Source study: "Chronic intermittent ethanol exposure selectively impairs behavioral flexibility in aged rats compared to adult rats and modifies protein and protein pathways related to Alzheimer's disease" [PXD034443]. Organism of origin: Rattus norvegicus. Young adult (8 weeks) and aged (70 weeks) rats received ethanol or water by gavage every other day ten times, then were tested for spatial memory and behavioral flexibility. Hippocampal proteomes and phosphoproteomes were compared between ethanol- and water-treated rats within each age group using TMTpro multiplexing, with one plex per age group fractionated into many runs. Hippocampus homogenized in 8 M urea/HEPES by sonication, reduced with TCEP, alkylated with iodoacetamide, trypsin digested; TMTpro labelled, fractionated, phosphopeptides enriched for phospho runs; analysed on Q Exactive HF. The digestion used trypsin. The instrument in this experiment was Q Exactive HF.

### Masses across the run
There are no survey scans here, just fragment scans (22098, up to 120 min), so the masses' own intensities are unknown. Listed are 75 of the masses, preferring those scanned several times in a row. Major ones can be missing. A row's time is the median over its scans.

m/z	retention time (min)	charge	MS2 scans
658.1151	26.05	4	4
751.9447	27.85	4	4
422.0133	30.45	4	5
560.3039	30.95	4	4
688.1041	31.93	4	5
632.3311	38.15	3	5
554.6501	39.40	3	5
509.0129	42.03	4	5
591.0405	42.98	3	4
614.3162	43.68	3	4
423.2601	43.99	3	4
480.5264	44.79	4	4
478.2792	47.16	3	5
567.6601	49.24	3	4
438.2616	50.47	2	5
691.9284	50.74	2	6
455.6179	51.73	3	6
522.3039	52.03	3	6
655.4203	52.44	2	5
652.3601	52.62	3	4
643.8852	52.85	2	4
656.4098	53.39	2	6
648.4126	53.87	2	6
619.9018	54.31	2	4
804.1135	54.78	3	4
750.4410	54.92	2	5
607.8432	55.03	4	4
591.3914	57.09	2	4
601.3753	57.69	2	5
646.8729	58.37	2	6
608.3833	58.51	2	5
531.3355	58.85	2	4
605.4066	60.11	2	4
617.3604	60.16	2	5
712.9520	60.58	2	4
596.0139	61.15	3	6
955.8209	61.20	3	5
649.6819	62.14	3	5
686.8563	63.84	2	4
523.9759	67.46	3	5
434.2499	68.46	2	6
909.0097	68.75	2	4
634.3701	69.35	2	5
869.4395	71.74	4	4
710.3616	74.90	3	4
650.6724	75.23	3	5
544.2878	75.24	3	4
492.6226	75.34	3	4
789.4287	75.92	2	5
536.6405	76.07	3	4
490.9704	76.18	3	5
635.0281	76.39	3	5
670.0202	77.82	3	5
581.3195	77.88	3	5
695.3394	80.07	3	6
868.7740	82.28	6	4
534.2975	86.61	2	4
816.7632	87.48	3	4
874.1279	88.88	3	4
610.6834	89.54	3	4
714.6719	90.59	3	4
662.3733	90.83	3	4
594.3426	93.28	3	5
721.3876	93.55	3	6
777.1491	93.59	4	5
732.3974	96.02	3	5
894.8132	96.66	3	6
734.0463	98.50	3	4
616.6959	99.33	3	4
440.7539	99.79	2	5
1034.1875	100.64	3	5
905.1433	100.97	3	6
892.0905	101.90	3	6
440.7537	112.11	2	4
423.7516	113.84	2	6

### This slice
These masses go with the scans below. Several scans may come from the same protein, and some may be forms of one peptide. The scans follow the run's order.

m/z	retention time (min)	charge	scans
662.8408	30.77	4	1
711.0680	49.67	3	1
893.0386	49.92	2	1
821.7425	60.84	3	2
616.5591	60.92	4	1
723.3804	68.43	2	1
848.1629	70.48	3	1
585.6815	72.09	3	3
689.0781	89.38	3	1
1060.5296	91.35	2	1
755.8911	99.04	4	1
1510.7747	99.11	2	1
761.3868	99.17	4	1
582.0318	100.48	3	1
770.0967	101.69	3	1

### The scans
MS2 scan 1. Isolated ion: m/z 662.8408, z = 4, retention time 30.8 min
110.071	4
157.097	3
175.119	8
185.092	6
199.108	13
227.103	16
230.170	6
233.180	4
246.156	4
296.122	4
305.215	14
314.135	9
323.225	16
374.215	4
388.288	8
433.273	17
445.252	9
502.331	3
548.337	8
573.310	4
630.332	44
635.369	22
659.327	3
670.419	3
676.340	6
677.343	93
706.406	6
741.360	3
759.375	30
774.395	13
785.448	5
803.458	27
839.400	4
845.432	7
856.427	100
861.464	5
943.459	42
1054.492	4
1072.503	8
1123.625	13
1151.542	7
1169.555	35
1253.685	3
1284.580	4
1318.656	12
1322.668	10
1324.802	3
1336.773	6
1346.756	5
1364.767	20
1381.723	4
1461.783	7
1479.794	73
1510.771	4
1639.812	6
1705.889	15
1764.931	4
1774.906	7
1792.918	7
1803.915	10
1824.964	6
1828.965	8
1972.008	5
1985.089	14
Proposed sequence: (+304.21)-QEDPASK(+304.21)DPESPEGQAQAR, probability 0.99
Peaks accounted for: 157.10 is internal SP-CO, 175.12 is y1, 185.09 is internal SP, 199.11 is internal PE-CO, 227.10 is internal PE, 246.16 is y2, 296.12 is internal PES-H2O, 305.22 is intact tag, 314.14 is internal PES, 374.22 is y3, 433.27 is b1, 445.25 is y4, 548.34 is internal K(+304.21)D, 573.31 is y5, 630.33 is y6, 635.37 is internal SK(+304.21)D, 659.33 is b3-H2O, 677.34 is b3, 706.41 is internal ASK(+304.21)D, 741.36 is y7-H2O, 759.38 is y7, 774.40 is b4, 803.46 is internal PASK(+304.21)D, 839.40 is y8-NH3, 845.43 is b5, 856.43 is y8, 943.46 is y9, 1054.49 is y10-H2O, 1072.50 is y10, 1151.54 is y11-H2O, 1169.56 is y11, 1284.58 is y12, 1336.77 is a7, 1346.76 is b7-H2O, 1364.77 is b7, 1461.78 is b8-H2O, 1479.79 is b8, 1705.89 is b10, 1764.93 is a11, 1774.91 is b11-H2O, 1792.92 is b11, 1803.92 is y14, 1972.01 is y16

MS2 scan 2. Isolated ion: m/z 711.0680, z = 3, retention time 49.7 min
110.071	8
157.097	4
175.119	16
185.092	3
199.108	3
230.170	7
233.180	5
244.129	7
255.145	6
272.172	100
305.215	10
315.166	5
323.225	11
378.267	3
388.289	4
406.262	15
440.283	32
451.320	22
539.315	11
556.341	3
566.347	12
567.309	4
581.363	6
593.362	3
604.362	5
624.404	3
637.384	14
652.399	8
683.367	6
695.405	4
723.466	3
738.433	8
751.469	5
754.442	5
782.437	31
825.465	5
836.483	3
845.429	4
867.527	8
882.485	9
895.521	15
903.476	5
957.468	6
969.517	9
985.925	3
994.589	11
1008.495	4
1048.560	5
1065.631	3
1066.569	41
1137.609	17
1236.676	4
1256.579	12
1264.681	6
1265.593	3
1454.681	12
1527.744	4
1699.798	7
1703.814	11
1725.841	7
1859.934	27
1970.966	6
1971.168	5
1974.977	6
Proposed sequence: (+304.21)-SGVAYIVAPSGSTADK(+304.21), probability 0.99
Peaks accounted for: 305.22 is intact tag, 451.32 is y1, 566.35 is y2, 637.38 is y3, 738.43 is y4, 754.44 is a5, 782.44 is b5, 825.47 is y5, 867.53 is a6, 882.49 is y6, 895.52 is b6, 969.52 is y7, 994.59 is b7, 1048.56 is y8-H2O, 1065.63 is b8, 1066.57 is y8, 1137.61 is y9, 1236.68 is y10

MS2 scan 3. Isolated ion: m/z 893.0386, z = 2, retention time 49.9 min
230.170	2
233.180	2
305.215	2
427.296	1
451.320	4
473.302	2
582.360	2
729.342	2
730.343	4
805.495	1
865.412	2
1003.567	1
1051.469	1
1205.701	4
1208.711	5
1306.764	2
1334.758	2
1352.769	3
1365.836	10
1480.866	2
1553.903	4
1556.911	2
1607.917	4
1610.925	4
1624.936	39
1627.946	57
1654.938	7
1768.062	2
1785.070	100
Proposed sequence: (+304.21)-DK(+304.21)EAFIK(+304.21) with a sodium ion in place of a proton (+21.982 Da) (unlocalised), probability 0.40
Peaks accounted for: 305.22 is intact tag, 451.32 is y1, 1003.57 is b3, 1306.76 is a6, 1334.76 is b6, 1365.84 is y6, 1785.07 is precursor

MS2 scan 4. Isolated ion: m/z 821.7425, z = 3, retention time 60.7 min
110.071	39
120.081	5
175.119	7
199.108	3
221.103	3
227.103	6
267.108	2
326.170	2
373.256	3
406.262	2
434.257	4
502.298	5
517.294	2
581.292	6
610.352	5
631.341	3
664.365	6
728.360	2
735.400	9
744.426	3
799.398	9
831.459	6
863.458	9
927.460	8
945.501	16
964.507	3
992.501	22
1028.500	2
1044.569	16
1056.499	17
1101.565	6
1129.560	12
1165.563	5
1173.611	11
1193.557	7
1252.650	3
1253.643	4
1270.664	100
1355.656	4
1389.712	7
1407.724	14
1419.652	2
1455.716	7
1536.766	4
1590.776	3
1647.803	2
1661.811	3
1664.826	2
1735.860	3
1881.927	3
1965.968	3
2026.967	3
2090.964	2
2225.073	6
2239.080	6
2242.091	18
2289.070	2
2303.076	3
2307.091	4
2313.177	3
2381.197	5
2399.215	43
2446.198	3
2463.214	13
Proposed sequence: (+304.21)-EM(+15.99)FAQEHPEVNSLEEVVR, probability 0.99
Peaks accounted for: 110.07 is imm(H), 120.08 is imm(F), 175.12 is y1, 199.11 is internal PE-CO, 227.10 is internal PE, 267.11 is internal EH, 326.17 is internal PEV, 373.26 is y3, 406.26 is a1, 434.26 is b1, 502.30 is y4, 517.29 is b2-CH4SO, 581.29 is b2, 631.34 is y5, 664.37 is b3-CH4SO, 728.36 is b3, 735.40 is b4-CH4SO, 744.43 is y6, 799.40 is b4, 831.46 is y7, 863.46 is b5-CH4SO, 927.46 is b5, 945.50 is y8, 992.50 is b6-CH4SO, 1028.50 is a6, 1044.57 is y9, 1056.50 is b6, 1129.56 is b7-CH4SO, 1165.56 is a7, 1173.61 is y10, 1193.56 is b7, 1252.65 is y11-H2O, 1253.64 is y11-NH3, 1270.66 is y11, 1355.66 is b9-CH4SO, 1389.71 is y12-H2O, 1407.72 is y12, 1419.65 is b9, 1536.77 is y13, 1647.80 is y14-NH3, 1664.83 is y14, 1735.86 is y15, 1965.97 is y17-CH4SO, 2026.97 is b15-CH4SO, 2090.96 is b15, 2463.21 is precursor

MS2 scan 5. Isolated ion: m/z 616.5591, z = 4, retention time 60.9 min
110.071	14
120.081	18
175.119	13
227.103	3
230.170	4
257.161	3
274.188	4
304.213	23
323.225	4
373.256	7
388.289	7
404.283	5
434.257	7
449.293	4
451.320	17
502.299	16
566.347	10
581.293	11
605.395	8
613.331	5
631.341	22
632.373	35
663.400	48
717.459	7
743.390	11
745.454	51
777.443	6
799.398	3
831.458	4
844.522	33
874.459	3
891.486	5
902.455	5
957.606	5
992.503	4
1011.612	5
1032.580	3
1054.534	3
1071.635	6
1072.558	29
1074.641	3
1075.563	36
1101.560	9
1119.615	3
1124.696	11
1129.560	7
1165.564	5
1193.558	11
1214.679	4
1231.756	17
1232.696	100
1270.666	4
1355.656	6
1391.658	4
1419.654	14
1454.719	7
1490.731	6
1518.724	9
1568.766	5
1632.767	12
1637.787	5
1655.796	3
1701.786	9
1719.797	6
The same neutral mass as scan 4, at another charge and at about the same time. Recurring here: scan 4's b7, b9, y1, y3, y4, y5, y7 and y11.
Proposed sequence: (+304.21)-EM(+15.99)FAQEHPEVNSLEEVVR, probability 0.99
Peaks accounted for: 110.07 is imm(H), 120.08 is imm(F), 175.12 is y1, 257.16 is y2-NH3, 274.19 is y2, 373.26 is y3, 434.26 is b1, 502.30 is y4, 581.29 is b2, 613.33 is y5-H2O, 631.34 is y5, 799.40 is b4, 831.46 is y7, 992.50 is b6-CH4SO, 1129.56 is b7-CH4SO, 1165.56 is a7, 1193.56 is b7, 1270.67 is y11, 1355.66 is b9-CH4SO, 1391.66 is a9, 1419.65 is b9, 1454.72 is b10-CH4SO, 1490.73 is a10, 1518.72 is b10, 1568.77 is b11-CH4SO, 1632.77 is b11, 1655.80 is b12-CH4SO, 1701.79 is b12-H2O, 1719.80 is b12

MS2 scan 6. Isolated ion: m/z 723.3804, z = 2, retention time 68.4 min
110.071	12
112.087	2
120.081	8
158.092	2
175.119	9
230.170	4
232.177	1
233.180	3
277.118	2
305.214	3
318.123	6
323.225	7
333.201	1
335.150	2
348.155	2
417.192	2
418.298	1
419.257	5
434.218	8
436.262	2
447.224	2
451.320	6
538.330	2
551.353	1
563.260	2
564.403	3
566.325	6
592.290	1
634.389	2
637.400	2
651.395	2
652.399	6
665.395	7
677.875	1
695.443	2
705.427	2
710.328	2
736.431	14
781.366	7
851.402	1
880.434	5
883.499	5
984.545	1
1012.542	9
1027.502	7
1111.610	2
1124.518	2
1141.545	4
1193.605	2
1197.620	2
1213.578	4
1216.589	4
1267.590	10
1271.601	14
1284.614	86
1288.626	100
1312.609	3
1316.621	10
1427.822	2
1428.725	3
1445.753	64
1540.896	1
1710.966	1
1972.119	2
Proposed sequence: (+304.21)-NFVAFEVC(+57.02)R, probability 0.99
Peaks accounted for: 112.09 is imm(R-NH3), 120.08 is imm(F), 158.09 is y1-NH3, 175.12 is y1, 305.21 is intact tag, 318.12 is y2-NH3, 335.15 is y2, 348.16 is internal AFE, 417.19 is y3-NH3, 419.26 is b1, 434.22 is y3, 447.22 is internal VAFE, 538.33 is a2, 563.26 is y4, 566.33 is b2, 637.40 is a3, 665.40 is b3, 710.33 is y5, 736.43 is b4, 781.37 is y6, 880.43 is y7, 883.50 is b5, 984.55 is a6, 1012.54 is b6, 1027.50 is y8, 1111.61 is b7, 1445.75 is precursor

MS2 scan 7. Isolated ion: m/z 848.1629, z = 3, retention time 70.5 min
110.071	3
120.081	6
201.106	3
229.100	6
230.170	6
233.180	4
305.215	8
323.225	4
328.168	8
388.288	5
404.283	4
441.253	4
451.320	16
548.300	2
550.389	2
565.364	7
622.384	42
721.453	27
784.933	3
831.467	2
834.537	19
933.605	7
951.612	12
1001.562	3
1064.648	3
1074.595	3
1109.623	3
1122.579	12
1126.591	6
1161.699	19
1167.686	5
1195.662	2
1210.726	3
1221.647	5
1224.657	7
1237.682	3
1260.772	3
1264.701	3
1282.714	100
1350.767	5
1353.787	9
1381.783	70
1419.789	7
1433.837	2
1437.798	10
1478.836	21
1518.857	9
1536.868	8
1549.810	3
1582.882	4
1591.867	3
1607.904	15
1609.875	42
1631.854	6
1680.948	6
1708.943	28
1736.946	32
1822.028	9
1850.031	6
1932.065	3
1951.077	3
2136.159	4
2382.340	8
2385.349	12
Proposed sequence: (+304.21)-VK(+304.21)DSEDVPMVLVGNK(+304.21), probability 0.99
Peaks accounted for: 201.11 is internal PM-CO, 229.10 is internal PM, 305.22 is intact tag, 328.17 is internal VPM, 404.28 is b1, 441.25 is internal PMVL, 451.32 is y1, 565.36 is y2, 622.38 is y3, 721.45 is y4, 834.54 is y5, 933.61 is y6, 951.61 is b3, 1064.65 is y7, 1161.70 is y8, 1167.69 is b5, 1260.77 is y9, 1264.70 is b6-H2O, 1282.71 is b6, 1353.79 is a7, 1381.78 is b7, 1478.84 is b8, 1591.87 is y12, 1609.88 is b9, 1680.95 is a10, 1708.94 is b10, 1822.03 is b11

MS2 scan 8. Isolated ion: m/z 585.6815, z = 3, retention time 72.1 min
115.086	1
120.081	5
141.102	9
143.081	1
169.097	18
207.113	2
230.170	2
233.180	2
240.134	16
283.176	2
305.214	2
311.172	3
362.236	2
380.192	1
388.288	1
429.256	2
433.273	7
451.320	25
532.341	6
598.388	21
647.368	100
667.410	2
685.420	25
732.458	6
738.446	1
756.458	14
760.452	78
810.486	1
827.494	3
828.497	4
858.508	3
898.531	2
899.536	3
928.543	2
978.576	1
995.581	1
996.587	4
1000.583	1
Proposed sequence: (+304.21)-GAVDIPAAASFK(+304.21), probability 0.99
Peaks accounted for: 115.09 is internal AA-CO, 120.08 is imm(F), 141.10 is internal PA-CO, 143.08 is internal AA, 169.10 is internal PA, 240.13 is internal PAA, 305.21 is intact tag, 311.17 is internal PAAA, 362.24 is b1, 433.27 is b2, 451.32 is y1, 532.34 is b3, 598.39 is y2, 647.37 is b4, 667.41 is y3-H2O, 685.42 is y3, 732.46 is a5, 738.45 is y4-H2O, 756.46 is y4, 760.45 is b5, 827.49 is y5, 898.53 is y6, 928.54 is b7, 995.58 is y7

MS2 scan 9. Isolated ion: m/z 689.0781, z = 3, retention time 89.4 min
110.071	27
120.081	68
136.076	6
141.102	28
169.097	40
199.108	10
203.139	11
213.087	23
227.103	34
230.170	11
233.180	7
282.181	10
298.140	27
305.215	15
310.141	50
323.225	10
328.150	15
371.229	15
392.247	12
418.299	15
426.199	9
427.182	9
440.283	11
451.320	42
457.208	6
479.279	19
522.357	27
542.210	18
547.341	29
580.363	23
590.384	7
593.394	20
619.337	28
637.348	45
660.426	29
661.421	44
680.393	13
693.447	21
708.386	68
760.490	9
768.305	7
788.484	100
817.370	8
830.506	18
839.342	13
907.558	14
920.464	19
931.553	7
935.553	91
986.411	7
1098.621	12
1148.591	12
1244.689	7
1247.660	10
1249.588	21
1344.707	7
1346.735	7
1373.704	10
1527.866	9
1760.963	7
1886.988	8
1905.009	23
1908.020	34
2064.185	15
Proposed sequence: (+304.21)-IELQFPETLPAAK(+304.21), probability 0.99
Peaks accounted for: 120.08 is imm(F), 282.18 is internal LPA, 305.22 is intact tag, 310.14 is internal PET-H2O, 328.15 is internal PET, 418.30 is b1, 451.32 is y1, 522.36 is y2, 547.34 is b2, 593.39 is y3, 660.43 is b3, 760.49 is a4, 788.48 is b4, 907.56 is a5, 935.55 is b5, 1244.69 is b8-H2O
Probably co-isolated: (+304.21)-SSASAPDVDDPEAFPALA [z=3] - 203.14 is y2, 371.23 is y4, 479.28 is b2, 637.35 is b4, 708.39 is b5, 920.46 is b7, 1249.59 is b10

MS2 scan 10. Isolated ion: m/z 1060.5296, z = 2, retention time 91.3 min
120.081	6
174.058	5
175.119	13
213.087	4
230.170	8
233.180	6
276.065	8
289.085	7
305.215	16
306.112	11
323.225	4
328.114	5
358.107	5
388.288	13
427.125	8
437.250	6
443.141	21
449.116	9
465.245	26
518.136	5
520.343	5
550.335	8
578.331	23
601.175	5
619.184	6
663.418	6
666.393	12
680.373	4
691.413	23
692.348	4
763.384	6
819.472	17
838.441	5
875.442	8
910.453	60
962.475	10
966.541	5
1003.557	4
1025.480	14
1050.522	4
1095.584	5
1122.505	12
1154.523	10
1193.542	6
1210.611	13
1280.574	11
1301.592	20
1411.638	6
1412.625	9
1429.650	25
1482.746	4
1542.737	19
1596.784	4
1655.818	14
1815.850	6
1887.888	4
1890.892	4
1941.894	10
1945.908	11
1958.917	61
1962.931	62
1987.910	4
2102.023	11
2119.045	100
Proposed sequence: (+304.21)-C(+57.02)LIQFEDFANANAFR, probability 0.99
Peaks accounted for: 120.08 is imm(F), 175.12 is y1, 305.22 is intact tag, 437.25 is a1, 465.25 is b1, 550.34 is a2, 578.33 is b2, 663.42 is a3, 691.41 is b3, 692.35 is y6, 763.38 is y7, 819.47 is b4, 910.45 is y8, 966.54 is b5, 1025.48 is y9, 1095.58 is b6, 1154.52 is y10, 1210.61 is b7, 1301.59 is y11, 1411.64 is y12-H2O, 1412.63 is y12-NH3, 1429.65 is y12, 1655.82 is y14

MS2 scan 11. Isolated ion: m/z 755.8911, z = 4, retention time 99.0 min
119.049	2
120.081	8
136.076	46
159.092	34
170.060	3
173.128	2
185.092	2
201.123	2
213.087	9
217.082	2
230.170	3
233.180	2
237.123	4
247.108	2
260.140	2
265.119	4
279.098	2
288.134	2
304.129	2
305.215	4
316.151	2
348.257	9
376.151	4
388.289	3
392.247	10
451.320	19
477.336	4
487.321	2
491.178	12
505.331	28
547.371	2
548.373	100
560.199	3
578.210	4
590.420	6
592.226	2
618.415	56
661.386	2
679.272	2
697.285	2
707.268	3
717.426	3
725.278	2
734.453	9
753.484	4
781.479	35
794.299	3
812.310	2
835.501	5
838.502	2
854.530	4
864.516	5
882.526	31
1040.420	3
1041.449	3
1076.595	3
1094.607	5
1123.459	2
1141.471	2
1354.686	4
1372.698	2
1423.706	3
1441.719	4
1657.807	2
Proposed sequence: (+304.21)-SLIYTPDYDSFSLDTYTWPK(+304.21), probability 0.99
Peaks accounted for: 120.08 is imm(F), 136.08 is imm(Y), 159.09 is imm(W), 173.13 is internal SL-CO, 185.09 is internal PD-CO, 201.12 is internal SL, 213.09 is internal PD, 217.08 is internal DT, 237.12 is internal YT-CO, 247.11 is internal YT-H2O, 260.14 is internal TW-CO, 265.12 is internal YT, 279.10 is internal DY, 288.13 is internal TW, 305.22 is intact tag, 316.15 is internal SLD, 376.15 is internal PDY, 392.25 is b1, 451.32 is y1, 477.34 is a2, 487.32 is b2-H2O, 491.18 is internal PDYD, 505.33 is b2, 548.37 is y2, 578.21 is internal PDYDS, 590.42 is a3, 618.42 is b3, 717.43 is y3-NH3, 725.28 is internal PDYDSF, 734.45 is y3, 753.48 is a4, 781.48 is b4, 835.50 is y4, 854.53 is a5, 864.52 is b5-H2O, 882.53 is b5, 1076.60 is b7-H2O, 1094.61 is b7, 1354.69 is b9-H2O, 1372.70 is b9, 1441.72 is b10-H2O

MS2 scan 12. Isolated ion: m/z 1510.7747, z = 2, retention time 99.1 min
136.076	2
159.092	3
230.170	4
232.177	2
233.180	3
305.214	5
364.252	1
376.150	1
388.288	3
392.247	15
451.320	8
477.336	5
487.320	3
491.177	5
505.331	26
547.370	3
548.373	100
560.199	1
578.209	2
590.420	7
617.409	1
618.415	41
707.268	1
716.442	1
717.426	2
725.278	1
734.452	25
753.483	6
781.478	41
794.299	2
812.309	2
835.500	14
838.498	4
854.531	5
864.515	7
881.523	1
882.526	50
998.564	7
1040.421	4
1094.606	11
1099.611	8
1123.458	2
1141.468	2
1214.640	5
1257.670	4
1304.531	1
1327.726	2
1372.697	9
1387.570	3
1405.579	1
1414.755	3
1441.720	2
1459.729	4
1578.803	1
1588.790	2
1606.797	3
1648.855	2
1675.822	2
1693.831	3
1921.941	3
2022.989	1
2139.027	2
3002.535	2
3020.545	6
Same neutral mass as scan 11, at another charge and at about the same time. Recurring here: that scan's b4, b5, b7, b9, y1, y2, y3 and y4.
Proposed sequence: (+304.21)-SLIYTPDYDSFSLDTYTWPK(+304.21), probability 0.99
Peaks accounted for: 136.08 is imm(Y), 159.09 is imm(W), 305.21 is intact tag, 364.25 is a1, 376.15 is internal PDY, 392.25 is b1, 451.32 is y1, 477.34 is a2, 487.32 is b2-H2O, 491.18 is internal PDYD, 505.33 is b2, 548.37 is y2, 578.21 is internal PDYDS, 590.42 is a3, 618.42 is b3, 716.44 is y3-H2O, 717.43 is y3-NH3, 725.28 is internal PDYDSF, 734.45 is y3, 753.48 is a4, 781.48 is b4, 835.50 is y4, 854.53 is a5, 864.52 is b5-H2O, 882.53 is b5, 998.56 is y5, 1094.61 is b7, 1099.61 is y6, 1214.64 is y7, 1257.67 is b8, 1327.73 is y8, 1372.70 is b9, 1414.76 is y9, 1441.72 is b10-H2O, 1459.73 is b10, 1578.80 is a11, 1588.79 is b11-H2O, 1606.80 is b11, 1648.86 is y11, 1675.82 is b12-H2O, 1693.83 is b12, 1921.94 is b14, 2022.99 is b15, 2139.03 is y15, 3020.55 is precursor

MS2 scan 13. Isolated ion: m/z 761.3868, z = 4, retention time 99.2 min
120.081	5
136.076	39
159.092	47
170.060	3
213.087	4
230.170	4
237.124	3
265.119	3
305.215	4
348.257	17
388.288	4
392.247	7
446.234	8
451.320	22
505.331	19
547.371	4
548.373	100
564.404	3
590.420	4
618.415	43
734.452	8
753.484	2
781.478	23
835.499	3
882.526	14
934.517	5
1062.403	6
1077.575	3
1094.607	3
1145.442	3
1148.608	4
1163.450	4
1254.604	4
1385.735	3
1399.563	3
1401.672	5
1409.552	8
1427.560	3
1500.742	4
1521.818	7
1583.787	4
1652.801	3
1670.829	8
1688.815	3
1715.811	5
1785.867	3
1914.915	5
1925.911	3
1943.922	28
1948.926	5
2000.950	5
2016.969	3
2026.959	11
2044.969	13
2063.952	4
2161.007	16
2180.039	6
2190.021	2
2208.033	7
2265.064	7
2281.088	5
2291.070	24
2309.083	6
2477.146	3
Proposed sequence: not identified

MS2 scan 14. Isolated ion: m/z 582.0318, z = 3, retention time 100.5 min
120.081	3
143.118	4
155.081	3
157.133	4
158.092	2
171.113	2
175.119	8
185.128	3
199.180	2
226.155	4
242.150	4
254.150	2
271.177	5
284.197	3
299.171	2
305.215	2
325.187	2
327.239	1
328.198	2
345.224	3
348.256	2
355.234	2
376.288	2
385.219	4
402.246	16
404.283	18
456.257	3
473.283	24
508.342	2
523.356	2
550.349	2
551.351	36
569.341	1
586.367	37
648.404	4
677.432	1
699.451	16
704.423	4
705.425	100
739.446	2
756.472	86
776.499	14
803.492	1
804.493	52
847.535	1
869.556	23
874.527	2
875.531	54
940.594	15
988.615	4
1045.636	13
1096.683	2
Proposed sequence: (+304.21)-VFPGVALGIIAGGIR, probability 0.99
Peaks accounted for: 120.08 is imm(F), 143.12 is internal VA-CO, 155.08 is internal PG, 157.13 is internal AL-CO, 158.09 is y1-NH3, 171.11 is internal VA, 175.12 is y1, 185.13 is internal AL, 242.15 is internal ALG, 254.15 is internal PGV, 271.18 is y2-NH3, 284.20 is internal VAL, 299.17 is internal IAGG, 305.22 is intact tag, 325.19 is internal PGVA, 328.20 is y3-NH3, 345.22 is y3, 355.23 is internal ALGI, 376.29 is a1, 385.22 is y4-NH3, 402.25 is y4, 404.28 is b1, 456.26 is y5-NH3, 473.28 is y5, 523.36 is a2, 551.35 is b2, 569.34 is y6-NH3, 586.37 is y6, 648.40 is b3, 677.43 is a4, 699.45 is y7, 705.43 is b4, 739.45 is y8-NH3, 756.47 is y8, 776.50 is a5, 804.49 is b5, 847.54 is a6, 869.56 is y9, 875.53 is b6, 940.59 is y10, 988.62 is b7, 1045.64 is b8, 1096.68 is y12

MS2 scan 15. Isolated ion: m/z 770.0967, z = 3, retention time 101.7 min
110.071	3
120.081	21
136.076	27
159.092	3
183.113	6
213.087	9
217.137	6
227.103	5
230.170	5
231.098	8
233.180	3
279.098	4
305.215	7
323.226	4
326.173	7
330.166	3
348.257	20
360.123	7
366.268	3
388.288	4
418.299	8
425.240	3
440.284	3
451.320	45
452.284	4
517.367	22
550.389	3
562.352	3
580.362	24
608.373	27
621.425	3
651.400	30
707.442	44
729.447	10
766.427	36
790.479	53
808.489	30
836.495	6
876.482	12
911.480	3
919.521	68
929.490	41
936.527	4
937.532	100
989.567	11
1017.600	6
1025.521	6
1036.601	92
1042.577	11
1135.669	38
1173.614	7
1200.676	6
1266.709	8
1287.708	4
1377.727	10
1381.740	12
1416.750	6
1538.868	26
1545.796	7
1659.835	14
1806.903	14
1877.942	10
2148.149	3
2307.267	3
Proposed sequence: (+304.21)-FGVVTEVVMIYDAEK(+304.21), probability 0.99
Peaks accounted for: 120.08 is imm(F), 136.08 is imm(Y), 213.09 is internal TE-H2O, 231.10 is internal TE, 279.10 is internal YD, 305.22 is intact tag, 330.17 is internal VTE, 451.32 is y1, 452.28 is b1, 562.35 is y2-H2O, 580.36 is y2, 608.37 is b3, 651.40 is y3, 707.44 is b4, 766.43 is y4, 790.48 is b5-H2O, 808.49 is b5, 911.48 is y5-H2O, 919.52 is b6-H2O, 929.49 is y5, 937.53 is b6, 1036.60 is b7, 1042.58 is y6, 1135.67 is b8, 1173.61 is y7, 1266.71 is b9

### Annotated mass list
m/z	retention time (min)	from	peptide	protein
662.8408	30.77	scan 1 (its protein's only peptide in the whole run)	(+304.21)-QEDPASK(+304.21)DPESPEGQAQAR	Palm3 (rests on one peptide)
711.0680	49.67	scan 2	(+304.21)-SGVAYIVAPSGSTADK(+304.21)	Atic
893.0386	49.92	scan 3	(+304.21)-DK(+304.21)EAFIK(+304.21) with a sodium ion in place of a proton (+21.982 Da); the site is not settled (only a guess)	Me3, if the peptide is right
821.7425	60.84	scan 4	(+304.21)-EM(+15.99)FAQEHPEVNSLEEVVR	Me3
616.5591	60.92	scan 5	(+304.21)-EM(+15.99)FAQEHPEVNSLEEVVR	Me3
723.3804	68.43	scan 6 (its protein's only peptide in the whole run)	(+304.21)-NFVAFEVC(+57.02)R	Uap1l1 (rests on one peptide)
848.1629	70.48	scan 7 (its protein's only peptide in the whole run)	(+304.21)-VK(+304.21)DSEDVPMVLVGNK(+304.21)	Kras (rests on one peptide)
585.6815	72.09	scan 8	(+304.21)-GAVDIPAAASFK(+304.21)	Atic
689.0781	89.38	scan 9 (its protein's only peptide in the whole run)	(+304.21)-IELQFPETLPAAK(+304.21)	Cntn3 (rests on one peptide)
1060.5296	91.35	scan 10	(+304.21)-C(+57.02)LIQFEDFANANAFR	Me3
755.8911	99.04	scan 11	(+304.21)-SLIYTPDYDSFSLDTYTWPK(+304.21)	Me3
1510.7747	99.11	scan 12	(+304.21)-SLIYTPDYDSFSLDTYTWPK(+304.21)	Me3
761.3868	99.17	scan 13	not assigned	-
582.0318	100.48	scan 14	(+304.21)-VFPGVALGIIAGGIR	Me3
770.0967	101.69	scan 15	(+304.21)-FGVVTEVVMIYDAEK(+304.21)	Dazap1

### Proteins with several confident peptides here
- Scans 2 and 8: 2 peptides of Bifunctional purine biosynthesis protein ATIC (Atic, O35567). These scans cover residues 255-266 and 554-569 of its 592 residues.
- Scans 4, 5, 10, 11, 12 and 14: 4 peptides of Malic enzyme (Me3, A0A0G2K4C6). These scans cover residues 329-343, 441-458, 546-560 and 631-650 of its 658 residues. Scan 3 may belong here too.